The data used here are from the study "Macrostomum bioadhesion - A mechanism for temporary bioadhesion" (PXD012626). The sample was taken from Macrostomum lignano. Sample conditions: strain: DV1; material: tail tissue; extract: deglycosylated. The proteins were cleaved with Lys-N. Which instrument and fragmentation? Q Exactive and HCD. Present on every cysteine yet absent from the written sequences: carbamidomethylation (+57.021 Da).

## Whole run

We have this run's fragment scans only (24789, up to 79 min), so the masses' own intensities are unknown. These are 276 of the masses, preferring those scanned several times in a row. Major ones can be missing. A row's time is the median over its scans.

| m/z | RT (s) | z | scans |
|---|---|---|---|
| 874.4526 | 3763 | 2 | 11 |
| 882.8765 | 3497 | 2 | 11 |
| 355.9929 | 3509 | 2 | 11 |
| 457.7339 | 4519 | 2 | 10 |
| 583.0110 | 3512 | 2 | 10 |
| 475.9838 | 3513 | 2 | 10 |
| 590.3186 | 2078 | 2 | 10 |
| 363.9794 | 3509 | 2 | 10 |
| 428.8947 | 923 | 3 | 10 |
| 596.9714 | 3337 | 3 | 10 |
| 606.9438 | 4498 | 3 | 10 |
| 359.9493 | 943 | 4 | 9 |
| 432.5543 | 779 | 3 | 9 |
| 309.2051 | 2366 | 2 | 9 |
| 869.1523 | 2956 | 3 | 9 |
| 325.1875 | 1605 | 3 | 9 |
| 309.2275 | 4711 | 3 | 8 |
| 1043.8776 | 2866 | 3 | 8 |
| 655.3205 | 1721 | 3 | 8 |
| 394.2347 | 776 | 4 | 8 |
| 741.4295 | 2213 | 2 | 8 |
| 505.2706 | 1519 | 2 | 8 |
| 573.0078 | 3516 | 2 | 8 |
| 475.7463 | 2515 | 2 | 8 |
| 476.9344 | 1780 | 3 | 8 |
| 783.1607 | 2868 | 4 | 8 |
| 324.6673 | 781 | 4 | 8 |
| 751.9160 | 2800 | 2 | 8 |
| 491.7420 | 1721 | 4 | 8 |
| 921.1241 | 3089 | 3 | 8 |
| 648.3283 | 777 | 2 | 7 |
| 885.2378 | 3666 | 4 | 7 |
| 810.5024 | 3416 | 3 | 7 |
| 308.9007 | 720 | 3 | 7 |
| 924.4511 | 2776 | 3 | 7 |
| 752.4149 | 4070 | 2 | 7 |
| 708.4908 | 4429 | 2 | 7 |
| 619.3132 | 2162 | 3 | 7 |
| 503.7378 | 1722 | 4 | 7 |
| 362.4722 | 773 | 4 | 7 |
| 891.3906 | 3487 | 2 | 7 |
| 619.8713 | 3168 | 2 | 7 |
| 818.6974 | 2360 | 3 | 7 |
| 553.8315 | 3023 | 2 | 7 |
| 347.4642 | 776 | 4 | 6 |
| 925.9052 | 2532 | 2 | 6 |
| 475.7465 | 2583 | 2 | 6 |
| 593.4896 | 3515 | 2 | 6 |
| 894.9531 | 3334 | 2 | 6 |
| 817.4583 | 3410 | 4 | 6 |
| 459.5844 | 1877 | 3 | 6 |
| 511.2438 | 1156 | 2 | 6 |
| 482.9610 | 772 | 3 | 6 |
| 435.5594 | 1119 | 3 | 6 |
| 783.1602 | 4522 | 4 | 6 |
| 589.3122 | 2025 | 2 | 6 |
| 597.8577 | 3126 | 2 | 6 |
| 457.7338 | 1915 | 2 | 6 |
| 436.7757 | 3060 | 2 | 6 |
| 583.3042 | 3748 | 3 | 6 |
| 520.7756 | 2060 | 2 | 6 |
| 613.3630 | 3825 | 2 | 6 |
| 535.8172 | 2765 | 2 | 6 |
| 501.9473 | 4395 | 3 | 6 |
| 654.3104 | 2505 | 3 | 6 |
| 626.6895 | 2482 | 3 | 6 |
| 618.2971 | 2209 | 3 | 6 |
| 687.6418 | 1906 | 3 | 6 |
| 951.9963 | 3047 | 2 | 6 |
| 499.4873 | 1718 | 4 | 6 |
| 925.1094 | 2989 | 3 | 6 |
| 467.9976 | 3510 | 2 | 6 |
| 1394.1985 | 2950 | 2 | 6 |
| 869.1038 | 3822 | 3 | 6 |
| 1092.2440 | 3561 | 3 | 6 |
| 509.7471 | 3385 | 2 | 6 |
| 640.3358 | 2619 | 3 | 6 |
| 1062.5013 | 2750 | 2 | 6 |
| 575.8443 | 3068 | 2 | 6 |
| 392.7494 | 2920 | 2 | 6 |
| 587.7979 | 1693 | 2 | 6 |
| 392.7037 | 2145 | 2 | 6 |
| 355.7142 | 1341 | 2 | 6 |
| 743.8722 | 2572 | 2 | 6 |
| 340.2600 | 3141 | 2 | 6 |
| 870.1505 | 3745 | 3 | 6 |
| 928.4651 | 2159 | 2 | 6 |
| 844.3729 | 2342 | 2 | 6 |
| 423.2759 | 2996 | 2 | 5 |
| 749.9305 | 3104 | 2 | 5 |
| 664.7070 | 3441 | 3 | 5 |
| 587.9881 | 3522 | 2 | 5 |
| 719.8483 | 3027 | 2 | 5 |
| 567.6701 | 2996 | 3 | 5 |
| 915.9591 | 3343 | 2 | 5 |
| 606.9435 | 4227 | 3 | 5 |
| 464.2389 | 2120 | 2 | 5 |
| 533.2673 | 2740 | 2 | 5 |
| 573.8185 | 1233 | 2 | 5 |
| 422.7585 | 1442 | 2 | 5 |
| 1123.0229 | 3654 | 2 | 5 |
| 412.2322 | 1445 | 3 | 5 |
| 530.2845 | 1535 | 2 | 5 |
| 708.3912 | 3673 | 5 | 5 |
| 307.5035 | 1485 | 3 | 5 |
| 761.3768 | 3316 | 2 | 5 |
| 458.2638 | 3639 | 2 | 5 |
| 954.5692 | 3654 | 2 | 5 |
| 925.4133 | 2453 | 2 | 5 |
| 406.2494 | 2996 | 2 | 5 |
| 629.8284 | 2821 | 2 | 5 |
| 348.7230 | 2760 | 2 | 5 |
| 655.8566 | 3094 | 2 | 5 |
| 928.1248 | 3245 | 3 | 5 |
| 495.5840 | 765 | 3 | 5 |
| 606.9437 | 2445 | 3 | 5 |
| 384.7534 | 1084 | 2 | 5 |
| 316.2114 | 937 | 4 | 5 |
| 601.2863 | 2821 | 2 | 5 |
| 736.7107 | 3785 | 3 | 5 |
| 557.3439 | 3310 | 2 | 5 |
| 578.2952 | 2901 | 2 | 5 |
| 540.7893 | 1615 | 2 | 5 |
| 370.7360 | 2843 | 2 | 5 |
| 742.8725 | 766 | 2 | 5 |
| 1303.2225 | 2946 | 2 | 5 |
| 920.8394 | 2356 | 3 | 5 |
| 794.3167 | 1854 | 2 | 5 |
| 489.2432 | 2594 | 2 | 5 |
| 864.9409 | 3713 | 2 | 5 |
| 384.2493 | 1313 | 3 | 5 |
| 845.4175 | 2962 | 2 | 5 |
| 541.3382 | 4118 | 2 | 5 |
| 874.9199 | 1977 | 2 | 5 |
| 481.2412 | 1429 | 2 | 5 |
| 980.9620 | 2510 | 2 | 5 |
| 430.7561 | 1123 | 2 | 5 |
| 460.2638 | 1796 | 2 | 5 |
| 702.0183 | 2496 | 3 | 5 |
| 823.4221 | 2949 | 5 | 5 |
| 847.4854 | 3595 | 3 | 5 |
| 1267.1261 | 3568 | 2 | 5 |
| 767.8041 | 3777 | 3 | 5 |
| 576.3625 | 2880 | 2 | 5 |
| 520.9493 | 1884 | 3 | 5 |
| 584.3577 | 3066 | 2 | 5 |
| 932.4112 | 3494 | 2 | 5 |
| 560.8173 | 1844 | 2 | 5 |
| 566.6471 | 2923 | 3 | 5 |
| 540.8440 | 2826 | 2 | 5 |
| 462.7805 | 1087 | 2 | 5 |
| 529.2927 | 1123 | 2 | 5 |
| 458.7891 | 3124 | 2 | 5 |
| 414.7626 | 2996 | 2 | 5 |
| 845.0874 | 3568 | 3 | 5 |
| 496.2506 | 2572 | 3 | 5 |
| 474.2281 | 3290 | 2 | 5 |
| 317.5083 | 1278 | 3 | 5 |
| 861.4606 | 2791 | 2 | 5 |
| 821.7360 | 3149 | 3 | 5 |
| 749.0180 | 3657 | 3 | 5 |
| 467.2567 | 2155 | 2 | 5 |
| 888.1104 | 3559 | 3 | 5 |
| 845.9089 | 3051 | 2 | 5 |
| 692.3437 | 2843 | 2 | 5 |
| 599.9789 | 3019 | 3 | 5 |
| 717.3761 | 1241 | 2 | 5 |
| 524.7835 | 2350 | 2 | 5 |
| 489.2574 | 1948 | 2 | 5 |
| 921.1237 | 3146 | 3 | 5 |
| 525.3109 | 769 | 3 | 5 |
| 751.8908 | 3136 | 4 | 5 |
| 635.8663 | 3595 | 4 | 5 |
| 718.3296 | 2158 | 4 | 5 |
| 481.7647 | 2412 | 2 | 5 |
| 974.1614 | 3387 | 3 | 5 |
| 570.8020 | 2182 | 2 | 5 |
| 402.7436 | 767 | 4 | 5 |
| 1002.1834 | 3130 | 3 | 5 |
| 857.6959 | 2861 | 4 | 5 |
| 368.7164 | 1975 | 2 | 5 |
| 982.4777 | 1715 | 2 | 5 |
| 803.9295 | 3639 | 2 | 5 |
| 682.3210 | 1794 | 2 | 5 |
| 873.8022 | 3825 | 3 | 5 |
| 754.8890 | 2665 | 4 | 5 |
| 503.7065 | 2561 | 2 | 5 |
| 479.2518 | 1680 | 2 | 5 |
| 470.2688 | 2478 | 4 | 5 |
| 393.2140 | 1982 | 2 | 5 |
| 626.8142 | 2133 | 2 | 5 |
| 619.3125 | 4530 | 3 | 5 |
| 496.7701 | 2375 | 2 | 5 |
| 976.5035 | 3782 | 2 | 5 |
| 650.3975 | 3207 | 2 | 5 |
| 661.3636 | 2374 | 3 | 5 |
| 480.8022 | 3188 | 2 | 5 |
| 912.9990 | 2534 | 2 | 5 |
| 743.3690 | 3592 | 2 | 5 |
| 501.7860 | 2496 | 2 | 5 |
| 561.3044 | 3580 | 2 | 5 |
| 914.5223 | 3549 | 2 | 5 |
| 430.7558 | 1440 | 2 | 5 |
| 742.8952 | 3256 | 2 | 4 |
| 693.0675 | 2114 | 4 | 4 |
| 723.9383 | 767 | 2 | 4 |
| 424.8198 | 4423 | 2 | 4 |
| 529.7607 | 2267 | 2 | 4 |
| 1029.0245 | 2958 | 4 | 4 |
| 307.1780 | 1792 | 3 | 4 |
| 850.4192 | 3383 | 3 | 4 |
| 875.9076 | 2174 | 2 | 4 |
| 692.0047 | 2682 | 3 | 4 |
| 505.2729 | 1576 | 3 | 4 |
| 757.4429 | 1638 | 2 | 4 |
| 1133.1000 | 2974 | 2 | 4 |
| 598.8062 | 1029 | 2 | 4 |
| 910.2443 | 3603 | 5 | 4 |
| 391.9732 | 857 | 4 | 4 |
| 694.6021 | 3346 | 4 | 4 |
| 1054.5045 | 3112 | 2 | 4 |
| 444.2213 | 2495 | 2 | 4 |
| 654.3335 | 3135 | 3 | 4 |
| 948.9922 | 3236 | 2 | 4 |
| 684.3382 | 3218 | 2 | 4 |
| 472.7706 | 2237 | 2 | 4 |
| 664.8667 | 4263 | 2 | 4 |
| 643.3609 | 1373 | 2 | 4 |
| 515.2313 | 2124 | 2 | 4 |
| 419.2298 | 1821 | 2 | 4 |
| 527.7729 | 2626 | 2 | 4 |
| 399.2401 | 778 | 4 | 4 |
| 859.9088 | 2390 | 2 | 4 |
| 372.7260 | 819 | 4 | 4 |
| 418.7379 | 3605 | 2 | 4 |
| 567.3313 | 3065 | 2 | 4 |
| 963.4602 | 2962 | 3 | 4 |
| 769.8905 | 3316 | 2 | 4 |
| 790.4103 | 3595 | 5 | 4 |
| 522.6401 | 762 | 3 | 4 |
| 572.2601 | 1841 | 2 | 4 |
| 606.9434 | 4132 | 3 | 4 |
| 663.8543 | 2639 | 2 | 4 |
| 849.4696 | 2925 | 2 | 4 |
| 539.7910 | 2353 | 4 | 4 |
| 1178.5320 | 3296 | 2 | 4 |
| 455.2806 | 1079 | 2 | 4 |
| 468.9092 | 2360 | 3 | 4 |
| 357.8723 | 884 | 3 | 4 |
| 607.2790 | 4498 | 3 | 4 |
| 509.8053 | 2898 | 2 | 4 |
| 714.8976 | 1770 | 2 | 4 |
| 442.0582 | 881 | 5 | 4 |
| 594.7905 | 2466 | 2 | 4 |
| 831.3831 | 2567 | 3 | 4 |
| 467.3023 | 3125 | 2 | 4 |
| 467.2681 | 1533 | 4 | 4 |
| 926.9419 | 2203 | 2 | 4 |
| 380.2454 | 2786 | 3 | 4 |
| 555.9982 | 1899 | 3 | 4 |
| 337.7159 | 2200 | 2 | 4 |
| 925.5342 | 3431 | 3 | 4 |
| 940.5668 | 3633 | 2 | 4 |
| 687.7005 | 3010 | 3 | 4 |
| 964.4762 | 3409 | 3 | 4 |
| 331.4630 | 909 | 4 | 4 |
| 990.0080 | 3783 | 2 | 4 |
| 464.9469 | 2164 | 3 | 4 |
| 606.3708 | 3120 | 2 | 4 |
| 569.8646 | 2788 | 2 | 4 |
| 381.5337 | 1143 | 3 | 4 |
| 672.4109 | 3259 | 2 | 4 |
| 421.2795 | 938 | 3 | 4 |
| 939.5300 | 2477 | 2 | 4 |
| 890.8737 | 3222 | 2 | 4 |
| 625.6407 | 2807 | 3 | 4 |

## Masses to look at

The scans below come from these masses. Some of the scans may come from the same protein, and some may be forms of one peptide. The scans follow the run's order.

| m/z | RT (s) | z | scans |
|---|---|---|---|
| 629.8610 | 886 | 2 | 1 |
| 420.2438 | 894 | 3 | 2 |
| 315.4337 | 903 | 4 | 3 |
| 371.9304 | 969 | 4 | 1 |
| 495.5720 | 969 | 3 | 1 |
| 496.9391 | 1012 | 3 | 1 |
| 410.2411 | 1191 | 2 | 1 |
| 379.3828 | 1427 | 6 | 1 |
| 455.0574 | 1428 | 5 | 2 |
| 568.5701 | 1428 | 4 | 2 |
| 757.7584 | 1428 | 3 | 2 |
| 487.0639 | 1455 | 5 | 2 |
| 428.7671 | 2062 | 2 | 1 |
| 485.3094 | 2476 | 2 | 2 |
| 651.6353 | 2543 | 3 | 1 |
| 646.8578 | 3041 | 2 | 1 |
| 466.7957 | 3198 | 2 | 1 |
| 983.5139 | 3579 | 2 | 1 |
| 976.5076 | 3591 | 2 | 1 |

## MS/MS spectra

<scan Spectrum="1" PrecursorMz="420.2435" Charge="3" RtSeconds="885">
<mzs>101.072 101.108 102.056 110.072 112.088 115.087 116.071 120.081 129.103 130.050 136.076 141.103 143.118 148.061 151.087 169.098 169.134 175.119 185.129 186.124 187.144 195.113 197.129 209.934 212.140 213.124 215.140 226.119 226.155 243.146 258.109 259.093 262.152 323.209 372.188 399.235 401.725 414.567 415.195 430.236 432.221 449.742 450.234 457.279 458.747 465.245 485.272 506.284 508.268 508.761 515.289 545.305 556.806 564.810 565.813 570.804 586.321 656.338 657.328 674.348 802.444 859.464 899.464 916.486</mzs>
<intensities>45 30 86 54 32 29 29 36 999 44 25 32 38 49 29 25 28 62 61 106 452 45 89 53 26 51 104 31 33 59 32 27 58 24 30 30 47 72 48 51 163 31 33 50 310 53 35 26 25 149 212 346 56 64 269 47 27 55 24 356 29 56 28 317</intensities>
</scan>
Ions assigned: 187.144 is internal-TL-CO, 674.348 is y5, 545.305 is y4, 916.486 is y8, 458.747 is y8^2, 565.813 is y10^2, 515.289 is y9^2, 432.221 is y3, 186.124 is internal-GK, 215.140 is internal-TL, 197.129 is internal-TL-H2O, 102.056 is immonium E, 414.567 is precursor-NH3^3, 243.146 is internal-GGK, 859.464 is y7, 556.806 is y10-H2O^2, 656.338 is y5-H2O, 213.124 is b2-NH3, 430.236 is y7^2, 457.279 is b5, 148.061 is y1, 415.195 is y3-NH3, 401.725 is y6^2, 101.072 is immonium Q, 130.050 is y1-H2O, 450.234 is y8-NH3^2, 112.088 is immonium R-NH3, 258.109 is y2-H2O, 449.742 is y8-H2O^2, 399.235 is internal-EIR, 101.108 is a1, 372.188 is internal-GGKE, 802.444 is y6, 899.464 is y8-NH3, 259.093 is y2-NH3, 506.284 is y9-H2O^2, 212.140 is b2-H2O, 657.328 is y5-NH3
Candidate: KTLGGKEIRQE [99%]
Source protein: Uncharacterized protein (BOX15_Mlig017599g1, A0A267EEH9)

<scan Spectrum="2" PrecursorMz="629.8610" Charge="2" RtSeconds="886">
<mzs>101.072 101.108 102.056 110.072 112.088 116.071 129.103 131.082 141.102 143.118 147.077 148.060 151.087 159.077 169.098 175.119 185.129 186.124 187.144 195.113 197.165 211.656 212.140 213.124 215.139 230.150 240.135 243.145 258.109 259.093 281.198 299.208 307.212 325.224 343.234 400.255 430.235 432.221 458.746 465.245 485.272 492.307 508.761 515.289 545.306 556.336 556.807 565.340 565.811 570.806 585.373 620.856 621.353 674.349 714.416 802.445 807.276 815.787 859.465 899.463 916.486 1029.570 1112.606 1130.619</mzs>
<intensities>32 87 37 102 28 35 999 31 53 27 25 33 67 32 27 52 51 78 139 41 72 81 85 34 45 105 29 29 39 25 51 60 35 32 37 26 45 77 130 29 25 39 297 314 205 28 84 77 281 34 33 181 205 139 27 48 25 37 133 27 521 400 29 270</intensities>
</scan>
The same neutral mass as scan 1, at another charge and at about the same time. Recurring here: scan 1's y5, y6, y7, y7^2, y8, y8^2, y9^2 and y10^2.
Ions assigned: 916.486 is y8, 1029.570 is y9, 515.289 is y9^2, 565.811 is y10^2, 1130.619 is y10, 545.306 is y4, 621.353 is precursor-NH3^2, 620.856 is precursor-H2O^2, 187.144 is internal-TL-CO, 674.349 is y5, 859.465 is y7, 458.746 is y8^2, 230.150 is b2, 101.108 is a1, 212.140 is b2-H2O, 556.807 is y10-H2O^2, 186.124 is internal-GK, 432.221 is y3, 802.445 is y6, 430.235 is y7^2, 215.139 is internal-TL, 258.109 is y2-H2O, 492.307 is b9^2, 343.234 is b3, 102.056 is immonium E, 213.124 is b2-NH3, 148.060 is y1, 585.373 is b6, 101.072 is immonium Q, 325.224 is b3-H2O, 1112.606 is y10-H2O, 243.145 is internal-GGK, 556.336 is b10^2, 112.088 is immonium R-NH3, 714.416 is b7, 899.463 is y8-NH3, 400.255 is b4, 259.093 is y2-NH3
Candidate: KTLGGKEIRQE [99%]
Source protein: Uncharacterized protein (BOX15_Mlig017599g1, A0A267EEH9)

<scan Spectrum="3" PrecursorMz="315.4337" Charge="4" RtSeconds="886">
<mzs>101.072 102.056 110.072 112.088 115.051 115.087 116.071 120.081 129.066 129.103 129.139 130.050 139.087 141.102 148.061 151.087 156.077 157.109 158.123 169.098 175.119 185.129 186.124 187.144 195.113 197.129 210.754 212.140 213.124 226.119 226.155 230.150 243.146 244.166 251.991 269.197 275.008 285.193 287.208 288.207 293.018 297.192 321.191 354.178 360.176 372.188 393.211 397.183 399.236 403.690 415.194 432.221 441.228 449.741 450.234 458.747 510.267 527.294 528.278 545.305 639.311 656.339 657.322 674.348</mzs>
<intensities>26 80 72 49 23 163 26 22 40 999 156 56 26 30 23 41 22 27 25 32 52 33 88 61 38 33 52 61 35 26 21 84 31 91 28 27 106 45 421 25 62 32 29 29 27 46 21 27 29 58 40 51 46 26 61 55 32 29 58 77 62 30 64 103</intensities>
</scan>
The same neutral mass as scan 2, at another charge and at about the same time. The peaks in common include that scan's b2, y1, y3, y4, y5 and y8^2.
Ions assigned: 674.348 is y5, 230.150 is b2, 102.056 is immonium E, 545.305 is y4, 657.322 is y5-NH3, 450.234 is y8-NH3^2, 212.140 is b2-H2O, 528.278 is y4-NH3, 130.050 is y1-H2O, 458.747 is y8^2, 432.221 is y3, 112.088 is immonium R-NH3, 415.194 is y3-NH3, 213.124 is b2-NH3, 656.339 is y5-H2O, 527.294 is y4-H2O, 449.741 is y8-H2O^2, 101.072 is immonium Q, 148.061 is y1, 393.211 is y6-NH3^2
Candidate: KTLGGKEIRQE [99%]
Source protein: Uncharacterized protein (BOX15_Mlig017599g1, A0A267EEH9)

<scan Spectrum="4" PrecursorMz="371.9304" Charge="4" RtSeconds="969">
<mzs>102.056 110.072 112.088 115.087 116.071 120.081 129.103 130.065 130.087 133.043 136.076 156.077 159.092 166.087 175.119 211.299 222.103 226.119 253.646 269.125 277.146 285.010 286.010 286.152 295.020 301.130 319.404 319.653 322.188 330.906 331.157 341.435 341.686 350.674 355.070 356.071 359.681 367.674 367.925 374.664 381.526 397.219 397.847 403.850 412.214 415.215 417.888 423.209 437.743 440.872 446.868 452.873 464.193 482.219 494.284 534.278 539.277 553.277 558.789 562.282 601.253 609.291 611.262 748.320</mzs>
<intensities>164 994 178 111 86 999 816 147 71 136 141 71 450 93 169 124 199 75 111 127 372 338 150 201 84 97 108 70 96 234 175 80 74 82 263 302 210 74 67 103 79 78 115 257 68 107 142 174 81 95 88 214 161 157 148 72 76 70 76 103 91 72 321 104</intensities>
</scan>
Ions assigned: 120.081 is immonium F, 110.072 is immonium H, 159.092 is immonium W, 611.262 is y4, 452.873 is y9^3, 112.088 is immonium R-NH3, 423.209 is internal-ERH, 102.056 is immonium E, 482.219 is y3, 133.043 is immonium C(cam), 748.320 is y5, 374.664 is y5^2, 166.087 is y1, 397.219 is b3-NH3, 367.674 is precursor-NH3^4, 534.278 is b4-NH3, 609.291 is internal-ERHW, 367.925 is precursor-NH3^4 isotope
Candidate: KERHWHERCF [99%]
Source protein: LIM zinc-binding domain-containing protein (BOX15_Mlig020858g2, A0A267FY90)

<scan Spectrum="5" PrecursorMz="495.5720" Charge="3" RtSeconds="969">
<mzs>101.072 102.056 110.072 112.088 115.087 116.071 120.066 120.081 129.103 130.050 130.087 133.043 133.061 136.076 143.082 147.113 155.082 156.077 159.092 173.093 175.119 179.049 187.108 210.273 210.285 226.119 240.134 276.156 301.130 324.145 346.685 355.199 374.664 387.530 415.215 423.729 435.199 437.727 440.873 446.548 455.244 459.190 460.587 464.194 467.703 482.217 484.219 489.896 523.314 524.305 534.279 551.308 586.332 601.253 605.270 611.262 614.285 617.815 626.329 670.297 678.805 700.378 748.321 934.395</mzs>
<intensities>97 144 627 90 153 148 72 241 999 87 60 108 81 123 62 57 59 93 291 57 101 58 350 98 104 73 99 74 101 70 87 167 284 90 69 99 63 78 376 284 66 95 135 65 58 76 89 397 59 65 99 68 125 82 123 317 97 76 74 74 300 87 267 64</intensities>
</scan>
The same neutral mass as scan 4, at another charge and at about the same time. Recurring here: scan 4's y3, y4, y5 and y5^2.
Ions assigned: 110.072 is immonium H, 489.896 is precursor-NH3^3, 611.262 is y4, 678.805 is y9^2, 159.092 is immonium W, 374.664 is y5^2, 748.321 is y5, 120.081 is immonium F, 102.056 is immonium E, 133.043 is immonium C(cam), 534.279 is b4-NH3, 240.134 is b2-H2O, 614.285 is y8^2, 459.190 is y6-NH3^2, 112.088 is immonium R-NH3, 437.727 is b6^2, 482.217 is y3, 670.297 is y9-NH3^2, 276.156 is b4^2, 551.308 is b4, 934.395 is y6, 523.314 is a4, 467.703 is y6^2
Candidate: KERHWHERCF [99%]
Source protein: LIM zinc-binding domain-containing protein (BOX15_Mlig020858g2, A0A267FY90)

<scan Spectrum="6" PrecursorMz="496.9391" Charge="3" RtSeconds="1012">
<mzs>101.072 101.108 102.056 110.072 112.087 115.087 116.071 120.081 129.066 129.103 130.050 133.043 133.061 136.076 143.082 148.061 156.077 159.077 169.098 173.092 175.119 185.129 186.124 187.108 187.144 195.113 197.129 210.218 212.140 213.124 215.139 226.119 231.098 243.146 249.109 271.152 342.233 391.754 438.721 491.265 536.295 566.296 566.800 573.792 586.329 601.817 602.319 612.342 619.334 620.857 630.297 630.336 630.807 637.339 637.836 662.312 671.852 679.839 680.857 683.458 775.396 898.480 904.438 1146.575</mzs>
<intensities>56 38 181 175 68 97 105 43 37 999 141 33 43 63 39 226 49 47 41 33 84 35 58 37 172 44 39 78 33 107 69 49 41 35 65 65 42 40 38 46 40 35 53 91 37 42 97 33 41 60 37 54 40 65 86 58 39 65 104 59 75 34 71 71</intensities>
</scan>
Compared with scan 1, this peptide measures about 230.09 Da heavier. Shared peaks include that scan's y1. Moved by the same mass, divided by the ion's charge: scan 1's y3 to 662.312 (y5 here), y4 to 775.396 (y6 here), y5 to 904.438 (y7 here), y8 to 1146.575 (y10 here), y8^2 to 573.792 (y10^2 here).
Ions assigned: 148.061 is y1, 102.056 is immonium E, 130.050 is y1-H2O, 213.124 is b2-NH3, 680.857 is y12^2, 573.792 is y10^2, 775.396 is y6, 1146.575 is y10, 904.438 is y7, 112.087 is immonium R-NH3, 249.109 is y2, 620.857 is b11^2, 662.312 is y5, 101.072 is immonium Q, 630.336 is y11^2, 491.265 is precursor-NH3^3, 231.098 is y2-H2O, 671.852 is y12-H2O^2, 101.108 is a1, 243.146 is internal-GGK, 212.140 is b2-H2O, 612.342 is b11-NH3^2
Candidate: KTLGGKEIRQETE [99%]
Source protein: Uncharacterized protein (BOX15_Mlig017599g1, A0A267EEH9)

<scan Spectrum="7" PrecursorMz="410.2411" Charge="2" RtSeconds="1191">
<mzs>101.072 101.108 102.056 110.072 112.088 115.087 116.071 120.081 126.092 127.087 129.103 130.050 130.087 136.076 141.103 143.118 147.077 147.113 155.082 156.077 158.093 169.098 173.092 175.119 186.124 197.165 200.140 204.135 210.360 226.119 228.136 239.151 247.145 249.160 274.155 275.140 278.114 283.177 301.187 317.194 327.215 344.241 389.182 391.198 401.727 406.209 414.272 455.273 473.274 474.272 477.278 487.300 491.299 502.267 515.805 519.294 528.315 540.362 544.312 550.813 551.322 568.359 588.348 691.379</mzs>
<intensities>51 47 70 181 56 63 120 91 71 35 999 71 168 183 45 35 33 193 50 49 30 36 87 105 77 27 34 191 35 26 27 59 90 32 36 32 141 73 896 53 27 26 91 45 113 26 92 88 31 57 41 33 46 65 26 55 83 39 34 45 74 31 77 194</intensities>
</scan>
Ions assigned: 129.103 is y1-H2O, 301.187 is y3, 691.379 is y6, 147.113 is y1, 204.135 is y2, 136.076 is immonium Y, 130.087 is y1-NH3, 278.114 is internal-YN, 401.727 is precursor-NH3^2, 414.272 is y4, 389.182 is b3-NH3, 528.315 is y5, 186.124 is y2-H2O, 283.177 is y3-H2O, 502.267 is b4-NH3, 519.294 is b4, 155.082 is internal-PG, 101.108 is a1, 491.299 is a4, 391.198 is internal-YNL, 274.155 is b2-H2O, 127.087 is internal-PG-CO, 200.140 is internal-NL-CO, 275.140 is b2-NH3, 228.136 is internal-NL, 406.209 is b3
Candidate: KYNLPGK [99%]
Source protein: E1 ubiquitin-activating enzyme (BOX15_Mlig031265g5, A0A267DDQ3)

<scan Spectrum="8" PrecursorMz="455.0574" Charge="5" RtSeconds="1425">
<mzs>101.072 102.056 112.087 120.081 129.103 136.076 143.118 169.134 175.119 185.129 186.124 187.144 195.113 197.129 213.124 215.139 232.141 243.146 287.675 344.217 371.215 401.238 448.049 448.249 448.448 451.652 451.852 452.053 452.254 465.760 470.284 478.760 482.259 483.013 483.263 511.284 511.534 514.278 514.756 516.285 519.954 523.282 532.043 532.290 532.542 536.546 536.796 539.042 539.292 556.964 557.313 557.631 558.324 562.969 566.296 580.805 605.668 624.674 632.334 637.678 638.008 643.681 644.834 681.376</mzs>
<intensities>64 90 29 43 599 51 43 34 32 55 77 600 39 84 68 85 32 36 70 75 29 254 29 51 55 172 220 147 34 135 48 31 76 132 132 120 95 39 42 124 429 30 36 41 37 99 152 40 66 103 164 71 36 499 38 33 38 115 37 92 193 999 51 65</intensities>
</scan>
Ions assigned: 643.681 is y17^3, 187.144 is internal-TL-CO, 562.969 is y14^3, 519.954 is y13^3, 401.238 is y7^2, 451.852 is precursor-NH3^5 isotope, 451.652 is precursor-NH3^5, 557.313 is y5-NH3, 452.053 is precursor-NH3^5 2nd isotope, 465.760 is y8^2, 516.285 is y9^2, 624.674 is y16^3, 102.056 is immonium E, 215.139 is internal-TL, 197.129 is internal-TL-H2O, 186.124 is internal-GK, 482.259 is y12^3, 344.217 is y6^2, 287.675 is y5^2, 213.124 is b2-NH3, 681.376 is y18^3, 101.072 is immonium Q, 644.834 is y11^2, 470.284 is y4-NH3, 605.668 is y15^3, 243.146 is internal-GGK, 452.254 is precursor-NH3^5 3rd isotope, 580.805 is y10^2, 175.119 is y1, 232.141 is y2, 371.215 is y3-NH3, 112.087 is immonium R-NH3
Candidate: KTLGGKEIRQETENISVRGR [99%]
Source protein: Uncharacterized protein (BOX15_Mlig017599g1, A0A267EEH9)

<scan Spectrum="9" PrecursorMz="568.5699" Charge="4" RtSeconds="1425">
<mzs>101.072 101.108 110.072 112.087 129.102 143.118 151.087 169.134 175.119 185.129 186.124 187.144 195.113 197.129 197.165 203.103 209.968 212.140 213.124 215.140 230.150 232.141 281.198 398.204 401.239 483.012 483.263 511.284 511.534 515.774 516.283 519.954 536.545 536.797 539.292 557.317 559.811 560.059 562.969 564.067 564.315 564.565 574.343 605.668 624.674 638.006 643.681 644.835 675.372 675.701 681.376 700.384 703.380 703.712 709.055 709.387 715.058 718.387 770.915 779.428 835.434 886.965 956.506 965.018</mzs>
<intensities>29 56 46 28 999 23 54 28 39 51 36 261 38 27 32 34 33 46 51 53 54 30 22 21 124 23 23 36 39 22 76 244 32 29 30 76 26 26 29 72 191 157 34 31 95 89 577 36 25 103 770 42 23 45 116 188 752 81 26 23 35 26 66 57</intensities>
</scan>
Same neutral mass as scan 8, at another charge and at about the same time. Recurring here: that scan's y9^2, y11^2, y13^3, y14^3, y15^3, y16^3, y17^3 and y18^3.
Ions assigned: 681.376 is y18^3, 715.058 is y19^3, 643.681 is y17^3, 187.144 is internal-TL-CO, 519.954 is y13^3, 564.315 is precursor-NH3^4, 564.565 is precursor-NH3^4 isotope, 401.239 is y7^2, 624.674 is y16^3, 557.317 is y5-NH3, 516.283 is y9^2, 564.067 is precursor-H2O^4, 956.506 is y17-NH3^2, 965.018 is y17^2, 101.108 is a1, 230.150 is b2, 215.140 is internal-TL, 213.124 is b2-NH3, 212.140 is b2-H2O, 511.534 is y18^4 isotope, 175.119 is y1, 644.835 is y11^2, 186.124 is internal-GK, 511.284 is y18^4, 835.434 is y14-NH3^2, 574.343 is y5, 536.545 is y19^4, 605.668 is y15^3, 232.141 is y2, 562.969 is y14^3, 101.072 is immonium Q, 536.797 is y19^4 isotope, 112.087 is immonium R-NH3, 197.129 is internal-TL-H2O, 770.915 is y13-NH3^2, 483.012 is y17^4, 779.428 is y13^2, 483.263 is y17^4 isotope
Candidate: KTLGGKEIRQETENISVRGR [99%]
Source protein: Uncharacterized protein (BOX15_Mlig017599g1, A0A267EEH9)

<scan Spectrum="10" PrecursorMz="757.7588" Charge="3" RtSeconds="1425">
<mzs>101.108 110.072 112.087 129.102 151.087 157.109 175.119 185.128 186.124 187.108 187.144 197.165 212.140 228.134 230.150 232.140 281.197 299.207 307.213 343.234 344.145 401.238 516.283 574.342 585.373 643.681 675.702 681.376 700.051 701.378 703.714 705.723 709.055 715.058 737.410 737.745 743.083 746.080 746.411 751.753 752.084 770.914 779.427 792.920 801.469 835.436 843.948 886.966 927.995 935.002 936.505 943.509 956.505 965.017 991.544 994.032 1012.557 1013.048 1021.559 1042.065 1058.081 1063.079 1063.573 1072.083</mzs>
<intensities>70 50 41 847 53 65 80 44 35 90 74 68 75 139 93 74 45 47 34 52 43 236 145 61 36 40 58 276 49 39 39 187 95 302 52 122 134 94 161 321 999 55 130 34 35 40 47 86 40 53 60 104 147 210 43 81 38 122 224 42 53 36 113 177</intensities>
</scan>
The same neutral mass as scan 8, at another charge and at about the same time. The peaks in common include scan 8's y1, y2, y7^2, y9^2, y17^3 and y18^3.
Ions assigned: 752.084 is precursor-NH3^3, 751.753 is precursor-H2O^3, 715.058 is y19^3, 681.376 is y18^3, 401.238 is y7^2, 1021.559 is y18^2, 965.017 is y17^2, 1072.083 is y19^2, 956.505 is y17-NH3^2, 516.283 is y9^2, 228.134 is internal-NI, 779.427 is y13^2, 1013.048 is y18-NH3^2, 1063.573 is y19-NH3^2, 230.150 is b2, 187.108 is internal-SV, 175.119 is y1, 212.140 is b2-H2O, 232.140 is y2, 101.108 is a1, 157.109 is y1-H2O, 574.342 is y5, 936.505 is y16^2, 770.914 is y13-NH3^2, 343.234 is b3, 843.948 is y14^2, 112.087 is immonium R-NH3, 927.995 is y16-NH3^2, 835.436 is y14-NH3^2, 643.681 is y17^3, 1012.557 is y18-H2O^2, 585.373 is b6, 1063.079 is y19-H2O^2, 186.124 is internal-GK, 801.469 is y7, 792.920 is b14^2
Candidate: KTLGGKEIRQETENISVRGR [99%]
Source protein: Uncharacterized protein (BOX15_Mlig017599g1, A0A267EEH9)

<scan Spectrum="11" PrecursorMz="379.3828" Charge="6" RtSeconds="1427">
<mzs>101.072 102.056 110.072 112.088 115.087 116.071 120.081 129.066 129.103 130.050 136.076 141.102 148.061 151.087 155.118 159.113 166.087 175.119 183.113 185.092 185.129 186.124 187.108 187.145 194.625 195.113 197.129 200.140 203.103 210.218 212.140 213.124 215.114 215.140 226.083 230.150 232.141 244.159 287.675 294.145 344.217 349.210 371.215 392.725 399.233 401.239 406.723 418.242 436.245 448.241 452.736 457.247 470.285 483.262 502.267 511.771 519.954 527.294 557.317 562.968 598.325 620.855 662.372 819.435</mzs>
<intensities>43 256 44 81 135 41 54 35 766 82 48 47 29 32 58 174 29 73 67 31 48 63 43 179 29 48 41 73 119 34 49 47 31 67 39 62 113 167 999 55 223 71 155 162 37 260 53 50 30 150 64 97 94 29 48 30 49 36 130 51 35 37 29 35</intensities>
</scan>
Same neutral mass as scan 10, at another charge and at about the same time. The peaks in common include scan 10's b2, y1, y2 and y7^2.
Ions assigned: 287.675 is y5^2, 401.239 is y7^2, 102.056 is immonium E, 344.217 is y6^2, 187.145 is internal-TL-CO, 159.113 is internal-SV-CO, 244.159 is y4^2, 392.725 is y7-NH3^2, 371.215 is y3-NH3, 557.317 is y5-NH3, 232.141 is y2, 457.247 is y8-NH3^2, 470.285 is y4-NH3, 112.088 is immonium R-NH3, 175.119 is y1, 215.140 is internal-TL, 186.124 is internal-GK, 230.150 is b2, 562.968 is y14^3, 519.954 is y13^3, 212.140 is b2-H2O, 213.124 is b2-NH3, 101.072 is immonium Q, 187.108 is internal-SV, 197.129 is internal-TL-H2O, 620.855 is b11^2, 399.233 is internal-EIR, 527.294 is internal-EIRQ, 215.114 is y2-NH3, 194.625 is y3^2, 662.372 is b12-H2O^2
Candidate: KTLGGKEIRQETENISVRGR [99%]
Source protein: Uncharacterized protein (BOX15_Mlig017599g1, A0A267EEH9)

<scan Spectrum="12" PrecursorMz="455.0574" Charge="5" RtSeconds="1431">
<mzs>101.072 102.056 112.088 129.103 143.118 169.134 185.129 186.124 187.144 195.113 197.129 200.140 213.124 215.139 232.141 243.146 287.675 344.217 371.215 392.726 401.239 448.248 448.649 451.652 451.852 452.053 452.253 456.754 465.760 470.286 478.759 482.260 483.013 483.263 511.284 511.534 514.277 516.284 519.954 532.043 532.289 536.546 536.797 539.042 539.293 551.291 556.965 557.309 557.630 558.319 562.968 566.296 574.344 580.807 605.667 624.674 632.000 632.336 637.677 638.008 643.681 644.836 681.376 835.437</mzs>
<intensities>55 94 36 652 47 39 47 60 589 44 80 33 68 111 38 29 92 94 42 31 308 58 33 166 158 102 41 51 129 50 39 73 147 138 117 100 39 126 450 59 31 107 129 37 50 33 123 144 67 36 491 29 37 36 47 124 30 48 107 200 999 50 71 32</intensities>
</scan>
Same precursor as scan 8 and at about the same time. Recurring here: scan 8's y11^2, y12^3, y13^3, y14^3, y15^3, y16^3, y17^3 and y18^3.
Ions assigned: 643.681 is y17^3, 187.144 is internal-TL-CO, 562.968 is y14^3, 519.954 is y13^3, 401.239 is y7^2, 451.652 is precursor-NH3^5, 451.852 is precursor-NH3^5 isotope, 465.760 is y8^2, 516.284 is y9^2, 624.674 is y16^3, 215.139 is internal-TL, 452.053 is precursor-NH3^5 2nd isotope, 102.056 is immonium E, 344.217 is y6^2, 287.675 is y5^2, 197.129 is internal-TL-H2O, 482.260 is y12^3, 681.376 is y18^3, 213.124 is b2-NH3, 186.124 is internal-GK, 101.072 is immonium Q, 456.754 is y8-H2O^2, 470.286 is y4-NH3, 644.836 is y11^2, 605.667 is y15^3, 371.215 is y3-NH3, 452.253 is precursor-NH3^5 3rd isotope, 232.141 is y2, 574.344 is y5, 112.088 is immonium R-NH3, 580.807 is y10^2, 835.437 is y14-NH3^2, 392.726 is y7-NH3^2, 243.146 is internal-GGK
Candidate: KTLGGKEIRQETENISVRGR [99%]
Source protein: Uncharacterized protein (BOX15_Mlig017599g1, A0A267EEH9)

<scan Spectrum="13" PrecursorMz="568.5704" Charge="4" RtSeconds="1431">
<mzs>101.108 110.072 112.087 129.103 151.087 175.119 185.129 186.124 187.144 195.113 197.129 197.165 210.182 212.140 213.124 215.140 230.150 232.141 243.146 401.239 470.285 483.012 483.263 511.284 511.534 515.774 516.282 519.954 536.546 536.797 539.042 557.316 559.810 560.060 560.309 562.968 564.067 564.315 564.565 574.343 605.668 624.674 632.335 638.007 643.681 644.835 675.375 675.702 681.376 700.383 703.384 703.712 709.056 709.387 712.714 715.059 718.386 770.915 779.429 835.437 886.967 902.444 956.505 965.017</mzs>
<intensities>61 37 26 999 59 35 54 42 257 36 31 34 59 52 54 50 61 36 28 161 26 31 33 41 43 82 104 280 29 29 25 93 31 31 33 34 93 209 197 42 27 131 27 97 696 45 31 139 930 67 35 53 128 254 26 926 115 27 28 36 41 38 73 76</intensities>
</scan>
The same neutral mass as scan 11, at another charge and at about the same time. Recurring here: scan 11's b2, y1, y2, y7^2, y13^3 and y14^3.
Ions assigned: 681.376 is y18^3, 715.059 is y19^3, 643.681 is y17^3, 519.954 is y13^3, 187.144 is internal-TL-CO, 564.315 is precursor-NH3^4, 564.565 is precursor-NH3^4 isotope, 401.239 is y7^2, 624.674 is y16^3, 516.282 is y9^2, 564.067 is precursor-H2O^4, 557.316 is y5-NH3, 965.017 is y17^2, 956.505 is y17-NH3^2, 101.108 is a1, 230.150 is b2, 213.124 is b2-NH3, 212.140 is b2-H2O, 215.140 is internal-TL, 644.835 is y11^2, 511.534 is y18^4 isotope, 574.343 is y5, 186.124 is internal-GK, 511.284 is y18^4, 232.141 is y2, 835.437 is y14-NH3^2, 175.119 is y1, 562.968 is y14^3, 483.263 is y17^4 isotope, 483.012 is y17^4, 197.129 is internal-TL-H2O, 536.546 is y19^4, 536.797 is y19^4 isotope, 779.429 is y13^2, 243.146 is internal-GGK, 605.668 is y15^3, 770.915 is y13-NH3^2, 470.285 is y4-NH3, 112.087 is immonium R-NH3
Candidate: KTLGGKEIRQETENISVRGR [99%]
Source protein: Uncharacterized protein (BOX15_Mlig017599g1, A0A267EEH9)

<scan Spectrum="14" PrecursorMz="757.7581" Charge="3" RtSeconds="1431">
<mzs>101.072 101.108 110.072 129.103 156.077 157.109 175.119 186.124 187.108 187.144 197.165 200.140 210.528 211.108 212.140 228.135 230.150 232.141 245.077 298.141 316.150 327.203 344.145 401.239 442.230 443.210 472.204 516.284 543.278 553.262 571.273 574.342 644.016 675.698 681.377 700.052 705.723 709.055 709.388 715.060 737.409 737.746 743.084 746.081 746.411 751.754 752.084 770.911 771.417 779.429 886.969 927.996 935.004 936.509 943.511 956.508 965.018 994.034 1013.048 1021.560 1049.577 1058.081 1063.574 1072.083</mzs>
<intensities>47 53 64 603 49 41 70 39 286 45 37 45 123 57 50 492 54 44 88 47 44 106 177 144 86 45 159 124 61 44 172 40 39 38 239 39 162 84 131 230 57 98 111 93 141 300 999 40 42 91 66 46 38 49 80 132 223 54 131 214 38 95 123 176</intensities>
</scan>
Same neutral mass as scan 13, at another charge and at about the same time. Shared peaks include scan 13's y2, y5, y7^2, y9^2, y13^2, y17^2, y18^3 and y19^3.
Ions assigned: 752.084 is precursor-NH3^3, 228.135 is internal-LGG, 751.754 is precursor-H2O^3, 681.377 is y18^3, 715.060 is y19^3, 965.018 is y17^2, 1021.560 is y18^2, 1072.083 is y19^2, 401.239 is y7^2, 956.508 is y17-NH3^2, 1013.048 is y18-NH3^2, 516.284 is y9^2, 1063.574 is y19-NH3^2, 779.429 is y13^2, 175.119 is y1, 230.150 is b2, 101.108 is a1, 212.140 is b2-H2O, 936.509 is y16^2, 101.072 is immonium Q, 927.996 is y16-NH3^2, 232.141 is y2, 771.417 is y13-NH3^2 isotope, 157.109 is y1-H2O, 574.342 is y5, 770.911 is y13-NH3^2
Candidate: KTLGGKEIRQETENISVRGR [99%]
Source protein: Uncharacterized protein (BOX15_Mlig017599g1, A0A267EEH9)

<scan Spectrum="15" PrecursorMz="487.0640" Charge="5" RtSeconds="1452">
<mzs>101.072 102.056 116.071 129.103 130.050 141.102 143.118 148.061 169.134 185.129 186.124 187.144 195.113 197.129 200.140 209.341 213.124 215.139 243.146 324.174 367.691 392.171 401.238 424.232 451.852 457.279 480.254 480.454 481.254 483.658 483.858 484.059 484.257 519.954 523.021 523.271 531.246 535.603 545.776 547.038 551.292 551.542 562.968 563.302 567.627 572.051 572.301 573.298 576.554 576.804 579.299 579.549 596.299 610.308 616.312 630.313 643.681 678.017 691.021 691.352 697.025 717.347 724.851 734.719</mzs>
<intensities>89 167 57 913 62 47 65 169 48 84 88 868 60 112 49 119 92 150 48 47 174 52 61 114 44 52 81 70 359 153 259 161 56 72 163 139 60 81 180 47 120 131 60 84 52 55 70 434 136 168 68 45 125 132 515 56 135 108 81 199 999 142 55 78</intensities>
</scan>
Against scan 10, the neutral mass is about 160.03 Da heavier. Moved by the same mass, divided by the ion's charge: scan 10's y2 to 392.171 (y3 here), y7^2 to 481.254 (y8^2 here), y9^2 to 596.299 (y10^2 here), y17^3 to 697.025 (y18^3 here), y18^3 to 734.719 (y19^3 here).
Ions assigned: 697.025 is y18^3, 616.312 is y15^3, 573.298 is y14^3, 481.254 is y8^2, 483.858 is precursor-NH3^5 isotope, 545.776 is y9^2, 367.691 is y6^2, 102.056 is immonium E, 484.059 is precursor-NH3^5 2nd isotope, 483.658 is precursor-NH3^5, 717.347 is y6-NH3, 596.299 is y10^2, 424.232 is y7^2, 678.017 is y17^3, 213.124 is b2-NH3, 101.072 is immonium Q, 535.603 is y13^3, 734.719 is y19^3, 531.246 is y4-NH3, 630.313 is y5-NH3, 484.257 is precursor-NH3^5 3rd isotope, 724.851 is y12^2, 457.279 is b5, 392.171 is y3, 243.146 is internal-GGK, 324.174 is y5^2
Candidate: KTLGGKEIRQETENISVRGRC [99%]
Source protein: Uncharacterized protein (BOX15_Mlig017599g1, A0A267EEH9)

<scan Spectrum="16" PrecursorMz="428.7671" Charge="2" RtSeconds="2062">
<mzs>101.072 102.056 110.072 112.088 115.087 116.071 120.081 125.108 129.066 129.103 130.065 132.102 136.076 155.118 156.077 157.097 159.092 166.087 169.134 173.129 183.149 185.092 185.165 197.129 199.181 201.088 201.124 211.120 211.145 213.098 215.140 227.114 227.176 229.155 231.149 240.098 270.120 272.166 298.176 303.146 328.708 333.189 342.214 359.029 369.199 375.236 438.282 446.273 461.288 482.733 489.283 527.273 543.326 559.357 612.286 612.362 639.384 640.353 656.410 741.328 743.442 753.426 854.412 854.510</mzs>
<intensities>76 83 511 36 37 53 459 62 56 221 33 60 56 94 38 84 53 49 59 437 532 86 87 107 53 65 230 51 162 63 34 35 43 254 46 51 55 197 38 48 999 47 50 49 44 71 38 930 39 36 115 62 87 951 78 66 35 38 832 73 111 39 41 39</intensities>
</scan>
Ions assigned: 328.708 is y6^2, 559.357 is y5, 446.273 is y4, 656.410 is y6, 183.149 is internal-PL-CO, 173.129 is a2, 201.124 is b2, 211.145 is internal-PL, 743.442 is y7, 185.092 is internal-SP, 157.097 is internal-SP-CO, 375.236 is y3, 132.102 is y1, 438.282 is internal-PLAR, 298.176 is b3, 112.088 is immonium R-NH3, 639.384 is y6-NH3
Candidate: LSPLARSL [99%]
Source protein: a variant or close relative of Uncharacterized protein (BOX15_Mlig017599g1, A0A267EEH9)

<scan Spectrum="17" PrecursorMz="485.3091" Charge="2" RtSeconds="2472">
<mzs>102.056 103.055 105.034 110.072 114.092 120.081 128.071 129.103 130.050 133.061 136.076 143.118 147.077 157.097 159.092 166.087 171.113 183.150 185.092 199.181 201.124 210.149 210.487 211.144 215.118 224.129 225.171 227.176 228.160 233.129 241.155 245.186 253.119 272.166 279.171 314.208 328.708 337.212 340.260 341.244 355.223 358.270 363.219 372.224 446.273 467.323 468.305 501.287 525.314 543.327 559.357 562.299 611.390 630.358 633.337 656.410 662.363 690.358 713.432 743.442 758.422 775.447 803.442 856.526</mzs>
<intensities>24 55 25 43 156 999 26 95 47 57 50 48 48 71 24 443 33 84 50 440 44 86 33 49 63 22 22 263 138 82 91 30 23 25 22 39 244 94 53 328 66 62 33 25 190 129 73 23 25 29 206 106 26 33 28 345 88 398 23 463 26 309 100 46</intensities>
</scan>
Relative to scan 16, this peptide measures about 113.08 Da heavier. The peaks in common include scan 16's y4, y5, y6, y6^2 and y7. Moved by the same mass: scan 16's b2 to 314.208 (b3 here).
Ions assigned: 743.442 is y7, 199.181 is a2, 656.410 is y6, 227.176 is b2, 328.708 is y6^2, 559.357 is y5, 446.273 is y4, 114.092 is y1-H2O, 856.526 is y8, 201.124 is y2-H2O, 314.208 is b3, 363.219 is y7-H2O^2, 525.314 is internal-PLARS, 372.224 is y7^2
Candidate: LLSPLARSL [99%]
Source protein: a variant or close relative of Uncharacterized protein (BOX15_Mlig017599g1, A0A267EEH9)

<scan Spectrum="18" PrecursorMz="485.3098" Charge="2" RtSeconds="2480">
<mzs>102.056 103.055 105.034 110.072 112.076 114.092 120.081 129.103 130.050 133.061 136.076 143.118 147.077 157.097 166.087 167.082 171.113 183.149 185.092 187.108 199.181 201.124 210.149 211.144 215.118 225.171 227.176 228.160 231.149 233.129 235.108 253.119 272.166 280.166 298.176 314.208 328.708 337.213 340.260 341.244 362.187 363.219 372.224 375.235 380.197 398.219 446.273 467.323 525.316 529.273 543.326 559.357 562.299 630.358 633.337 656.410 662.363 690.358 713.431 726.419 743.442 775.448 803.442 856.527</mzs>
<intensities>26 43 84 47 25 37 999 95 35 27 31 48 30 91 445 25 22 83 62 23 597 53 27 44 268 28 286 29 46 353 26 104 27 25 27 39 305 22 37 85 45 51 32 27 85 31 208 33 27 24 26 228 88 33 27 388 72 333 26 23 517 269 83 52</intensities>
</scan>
The same precursor as scan 17 and at about the same time. Recurring here: scan 17's b3, y4, y5, y6, y6^2, y7, y7^2 and y8.
Ions assigned: 199.181 is a2, 743.442 is y7, 656.410 is y6, 328.708 is y6^2, 227.176 is b2, 559.357 is y5, 446.273 is y4, 201.124 is y2-H2O, 856.527 is y8, 363.219 is y7-H2O^2, 314.208 is b3, 114.092 is y1-H2O, 372.224 is y7^2, 375.235 is y3, 525.316 is internal-PLARS, 298.176 is internal-LSP, 280.166 is internal-LSP-H2O, 726.419 is y7-NH3
Candidate: LLSPLARSL [99%]
Source protein: a variant or close relative of Uncharacterized protein (BOX15_Mlig017599g1, A0A267EEH9)

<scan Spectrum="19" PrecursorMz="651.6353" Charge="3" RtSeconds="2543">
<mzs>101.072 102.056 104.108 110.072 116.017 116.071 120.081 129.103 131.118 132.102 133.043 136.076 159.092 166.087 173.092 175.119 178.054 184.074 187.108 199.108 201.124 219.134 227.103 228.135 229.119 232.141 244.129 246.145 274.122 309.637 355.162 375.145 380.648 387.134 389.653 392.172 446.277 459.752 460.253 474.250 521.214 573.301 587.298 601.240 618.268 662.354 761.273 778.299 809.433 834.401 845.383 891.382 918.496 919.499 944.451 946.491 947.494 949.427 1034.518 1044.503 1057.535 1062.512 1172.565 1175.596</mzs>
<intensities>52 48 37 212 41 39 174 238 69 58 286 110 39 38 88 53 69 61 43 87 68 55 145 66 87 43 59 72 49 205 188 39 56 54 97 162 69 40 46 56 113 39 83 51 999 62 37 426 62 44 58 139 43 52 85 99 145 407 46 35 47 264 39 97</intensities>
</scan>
Ions assigned: 618.268 is y5, 778.299 is y6, 949.427 is b9, 133.043 is immonium C(cam), 1062.512 is b10, 309.637 is y5^2, 120.081 is immonium F, 392.172 is y3, 227.103 is internal-PE, 891.382 is y7, 521.214 is y4, 1175.596 is b11, 389.653 is y6^2, 199.108 is internal-PE-CO, 229.119 is internal-DI, 446.277 is b4, 201.124 is internal-DI-CO, 662.354 is b6, 380.648 is y6-H2O^2, 387.134 is internal-CPE, 175.119 is y1, 601.240 is y5-NH3, 274.122 is internal-LC, 102.056 is immonium E, 1034.518 is a10, 834.401 is b8, 232.141 is y2, 375.145 is y3-NH3, 761.273 is y6-NH3, 1044.503 is b10-H2O
Candidate: KGFLTDGDDILCPECGR [99%]
Source protein: LIM zinc-binding domain-containing protein (BOX15_Mlig020858g2, A0A267FY90)

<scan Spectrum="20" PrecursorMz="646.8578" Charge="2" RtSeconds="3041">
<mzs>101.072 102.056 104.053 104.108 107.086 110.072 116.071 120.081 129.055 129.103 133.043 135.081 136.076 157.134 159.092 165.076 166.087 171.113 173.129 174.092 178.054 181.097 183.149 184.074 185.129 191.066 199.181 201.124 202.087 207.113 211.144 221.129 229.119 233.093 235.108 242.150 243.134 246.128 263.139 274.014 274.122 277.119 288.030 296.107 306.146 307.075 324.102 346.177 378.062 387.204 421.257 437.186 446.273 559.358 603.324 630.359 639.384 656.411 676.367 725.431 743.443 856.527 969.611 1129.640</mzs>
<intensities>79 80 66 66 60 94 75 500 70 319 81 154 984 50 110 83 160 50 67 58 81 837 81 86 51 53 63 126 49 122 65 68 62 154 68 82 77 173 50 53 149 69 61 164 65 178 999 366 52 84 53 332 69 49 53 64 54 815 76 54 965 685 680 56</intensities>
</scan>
Relative to scan 18, the neutral mass is about 323.10 Da heavier. Recurring here: scan 18's y4, y5, y6, y7 and y8.
Ions assigned: 324.102 is b2, 136.076 is immonium Y, 743.443 is y7, 656.411 is y6, 856.527 is y8, 969.611 is y9, 437.186 is b3, 246.128 is internal-CL-CO, 296.107 is a2, 274.122 is internal-CL, 201.124 is y2-H2O, 387.204 is internal-CLL, 133.043 is immonium C(cam), 183.149 is internal-PL-CO, 446.273 is y4, 211.144 is internal-PL, 1129.640 is y10, 639.384 is y6-NH3, 725.431 is y7-H2O, 185.129 is internal-LA, 157.134 is internal-LA-CO, 559.358 is y5
Candidate: YCLLSPLARSL [99%]
Source protein: a variant or close relative of Uncharacterized protein (BOX15_Mlig017599g1, A0A267EEH9)

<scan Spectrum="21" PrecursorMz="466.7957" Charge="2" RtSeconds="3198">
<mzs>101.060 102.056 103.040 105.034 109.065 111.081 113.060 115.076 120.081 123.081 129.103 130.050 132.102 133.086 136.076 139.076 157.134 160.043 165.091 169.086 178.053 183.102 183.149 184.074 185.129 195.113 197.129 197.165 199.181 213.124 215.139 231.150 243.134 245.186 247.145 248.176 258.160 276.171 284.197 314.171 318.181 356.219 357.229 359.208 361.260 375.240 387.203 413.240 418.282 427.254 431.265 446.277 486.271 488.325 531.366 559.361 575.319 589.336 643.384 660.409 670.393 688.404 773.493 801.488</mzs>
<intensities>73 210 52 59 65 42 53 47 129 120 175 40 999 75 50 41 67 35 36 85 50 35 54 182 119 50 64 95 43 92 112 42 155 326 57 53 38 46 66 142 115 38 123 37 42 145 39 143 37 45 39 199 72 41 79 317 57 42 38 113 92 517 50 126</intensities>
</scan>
Ions assigned: 132.102 is y1, 688.404 is b6, 245.186 is y2, 559.361 is b5, 102.056 is immonium E, 446.277 is b4, 243.134 is internal-LE, 375.240 is b3, 413.240 is internal-VALE, 314.171 is internal-ALE, 120.081 is immonium F, 801.488 is b7, 357.229 is b3-H2O, 185.129 is internal-AL, 318.181 is internal-FVA, 660.409 is a6, 215.139 is internal-LE-CO, 670.393 is b6-H2O, 531.366 is a5, 157.134 is internal-AL-CO, 284.197 is internal-VAL, 247.145 is internal-FV, 248.176 is a2, 773.493 is a7, 276.171 is b2, 427.254 is internal-ALEL, 431.265 is internal-FVAL, 356.219 is y3-H2O, 258.160 is b2-H2O, 418.282 is a4
Candidate: KFVALELL [95%]
Source protein: fumarate hydratase (A0A1I8JF77)

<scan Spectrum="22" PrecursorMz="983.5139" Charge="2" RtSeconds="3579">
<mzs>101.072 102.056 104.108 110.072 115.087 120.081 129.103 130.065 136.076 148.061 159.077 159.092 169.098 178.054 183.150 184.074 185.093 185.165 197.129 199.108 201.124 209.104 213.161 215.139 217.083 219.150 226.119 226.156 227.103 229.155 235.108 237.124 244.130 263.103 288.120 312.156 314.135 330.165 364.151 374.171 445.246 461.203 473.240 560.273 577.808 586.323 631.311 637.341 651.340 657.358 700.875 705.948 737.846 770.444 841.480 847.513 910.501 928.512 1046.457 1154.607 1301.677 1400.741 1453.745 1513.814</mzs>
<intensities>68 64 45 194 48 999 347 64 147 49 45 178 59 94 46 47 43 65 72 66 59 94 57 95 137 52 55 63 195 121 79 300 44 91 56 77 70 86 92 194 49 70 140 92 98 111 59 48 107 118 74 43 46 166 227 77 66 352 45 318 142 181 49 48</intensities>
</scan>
Ions assigned: 120.081 is immonium F, 928.512 is b9, 1154.607 is b11, 237.124 is y2, 841.480 is b8, 227.103 is internal-PE, 374.171 is internal-PEF, 1400.741 is b13, 770.444 is b7, 1301.677 is b12, 473.240 is internal-PEFV, 217.083 is internal-TD, 657.358 is b6, 586.323 is b5, 651.340 is b12^2, 577.808 is b11^2, 215.139 is internal-IT, 364.151 is internal-TDF, 263.103 is internal-DF, 330.165 is internal-ITD, 235.108 is internal-DF-CO, 312.156 is internal-ITD-H2O, 700.875 is b13^2, 197.129 is internal-IT-H2O, 314.135 is internal-SPE, 461.203 is internal-SPEF, 101.072 is immonium Q, 910.501 is b9-H2O, 199.108 is b2-NH3, 185.165 is internal-VI-CO, 102.056 is immonium E, 201.124 is internal-SL, 213.161 is internal-VI, 159.077 is internal-AS, 185.093 is internal-SP
Candidate: KSLQEALASPEFVITDFA [99%]
Source protein: a variant or close relative of E1 ubiquitin-activating enzyme (BOX15_Mlig031265g5, A0A267DDQ3)

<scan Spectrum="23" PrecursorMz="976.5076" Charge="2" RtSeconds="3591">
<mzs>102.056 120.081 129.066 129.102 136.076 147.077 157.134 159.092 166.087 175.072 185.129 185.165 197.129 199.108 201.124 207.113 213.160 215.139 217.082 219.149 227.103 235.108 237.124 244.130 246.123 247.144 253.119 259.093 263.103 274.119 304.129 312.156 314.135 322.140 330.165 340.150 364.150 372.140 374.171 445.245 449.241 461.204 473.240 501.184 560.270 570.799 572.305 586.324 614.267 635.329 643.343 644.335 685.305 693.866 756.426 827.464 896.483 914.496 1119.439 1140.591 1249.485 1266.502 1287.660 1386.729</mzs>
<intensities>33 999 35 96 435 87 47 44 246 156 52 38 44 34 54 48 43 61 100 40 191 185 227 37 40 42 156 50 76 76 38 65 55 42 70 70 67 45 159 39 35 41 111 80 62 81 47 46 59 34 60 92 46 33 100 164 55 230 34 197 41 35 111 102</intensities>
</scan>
Ions assigned: 120.081 is immonium F, 914.496 is b9, 237.124 is y2, 1140.591 is b11, 227.103 is internal-PE, 235.108 is internal-DF-CO, 827.464 is b8, 374.171 is internal-PEF, 473.240 is internal-PEFV, 1287.660 is b12, 1386.729 is b13, 217.082 is internal-TD, 756.426 is b7, 644.335 is b12^2, 570.799 is b11^2, 263.103 is internal-DF, 330.165 is internal-ITD, 364.150 is internal-TDF, 312.156 is internal-ITD-H2O, 215.139 is internal-IT, 643.343 is b6, 896.483 is b9-H2O, 314.135 is internal-SPE, 201.124 is internal-SL, 185.129 is internal-AL, 157.134 is internal-AL-CO, 572.305 is b5, 586.324 is internal-PEFVI, 197.129 is internal-IT-H2O, 213.160 is internal-VI, 247.144 is internal-FV, 461.204 is internal-SPEF, 219.149 is internal-FV-CO, 185.165 is internal-VI-CO, 449.241 is b9-NH3^2, 635.329 is b12-H2O^2, 199.108 is b2-NH3, 693.866 is b13^2, 102.056 is immonium E
Candidate: KSLQDALASPEFVITDFA [99%]
Source protein: E1 ubiquitin-activating enzyme (BOX15_Mlig031265g5, A0A267DDQ3)

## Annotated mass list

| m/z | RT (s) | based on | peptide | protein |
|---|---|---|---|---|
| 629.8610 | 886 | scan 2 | KTLGGKEIRQE | Uncharacterized protein (A0A267EEH9) |
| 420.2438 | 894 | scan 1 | KTLGGKEIRQE | Uncharacterized protein (A0A267EEH9) |
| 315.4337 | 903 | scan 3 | KTLGGKEIRQE | Uncharacterized protein (A0A267EEH9) |
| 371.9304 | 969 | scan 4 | KERHWHERCF | LIM zinc-binding domain-containing protein (A0A267FY90) |
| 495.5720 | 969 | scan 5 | KERHWHERCF | LIM zinc-binding domain-containing protein (A0A267FY90) |
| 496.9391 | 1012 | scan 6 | KTLGGKEIRQETE | Uncharacterized protein (A0A267EEH9) |
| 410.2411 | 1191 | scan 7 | KYNLPGK | E1 ubiquitin-activating enzyme (A0A267DDQ3) |
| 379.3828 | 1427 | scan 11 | KTLGGKEIRQETENISVRGR | Uncharacterized protein (A0A267EEH9) |
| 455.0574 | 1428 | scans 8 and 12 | KTLGGKEIRQETENISVRGR | Uncharacterized protein (A0A267EEH9) |
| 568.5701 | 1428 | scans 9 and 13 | KTLGGKEIRQETENISVRGR | Uncharacterized protein (A0A267EEH9) |
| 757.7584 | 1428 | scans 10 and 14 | KTLGGKEIRQETENISVRGR | Uncharacterized protein (A0A267EEH9) |
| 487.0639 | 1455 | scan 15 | KTLGGKEIRQETENISVRGRC | Uncharacterized protein (A0A267EEH9) |
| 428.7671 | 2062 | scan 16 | LSPLARSL | a variant or close relative of Uncharacterized protein (A0A267EEH9) |
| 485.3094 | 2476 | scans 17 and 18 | LLSPLARSL | a variant or close relative of Uncharacterized protein (A0A267EEH9) |
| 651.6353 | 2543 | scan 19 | KGFLTDGDDILCPECGR | LIM zinc-binding domain-containing protein (A0A267FY90) |
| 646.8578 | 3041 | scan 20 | YCLLSPLARSL | a variant or close relative of Uncharacterized protein (A0A267EEH9) |
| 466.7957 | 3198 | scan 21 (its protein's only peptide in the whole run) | KFVALELL | fumarate hydratase (A0A1I8JF77) (rests on one peptide) |
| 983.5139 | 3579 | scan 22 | KSLQEALASPEFVITDFA | a variant or close relative of E1 ubiquitin-activating enzyme (A0A267DDQ3) |
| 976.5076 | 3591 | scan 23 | KSLQDALASPEFVITDFA | E1 ubiquitin-activating enzyme (A0A267DDQ3) |

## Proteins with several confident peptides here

- Scans 1, 2, 3, 6, 8, 9, 10, 11, 12, 13, 14, 15, 16, 17, 18 and 20: 7 peptides of Uncharacterized protein (BOX15_Mlig017599g1, A0A267EEH9) or of its close relatives.
- Scans 4, 5 and 19: 2 peptides of LIM zinc-binding domain-containing protein (BOX15_Mlig020858g2, A0A267FY90). These scans cover residues 58-67 and 262-278 of its 278 residues.
- Scans 7, 22 and 23: 3 peptides of E1 ubiquitin-activating enzyme (BOX15_Mlig031265g5, A0A267DDQ3) or of its close relatives.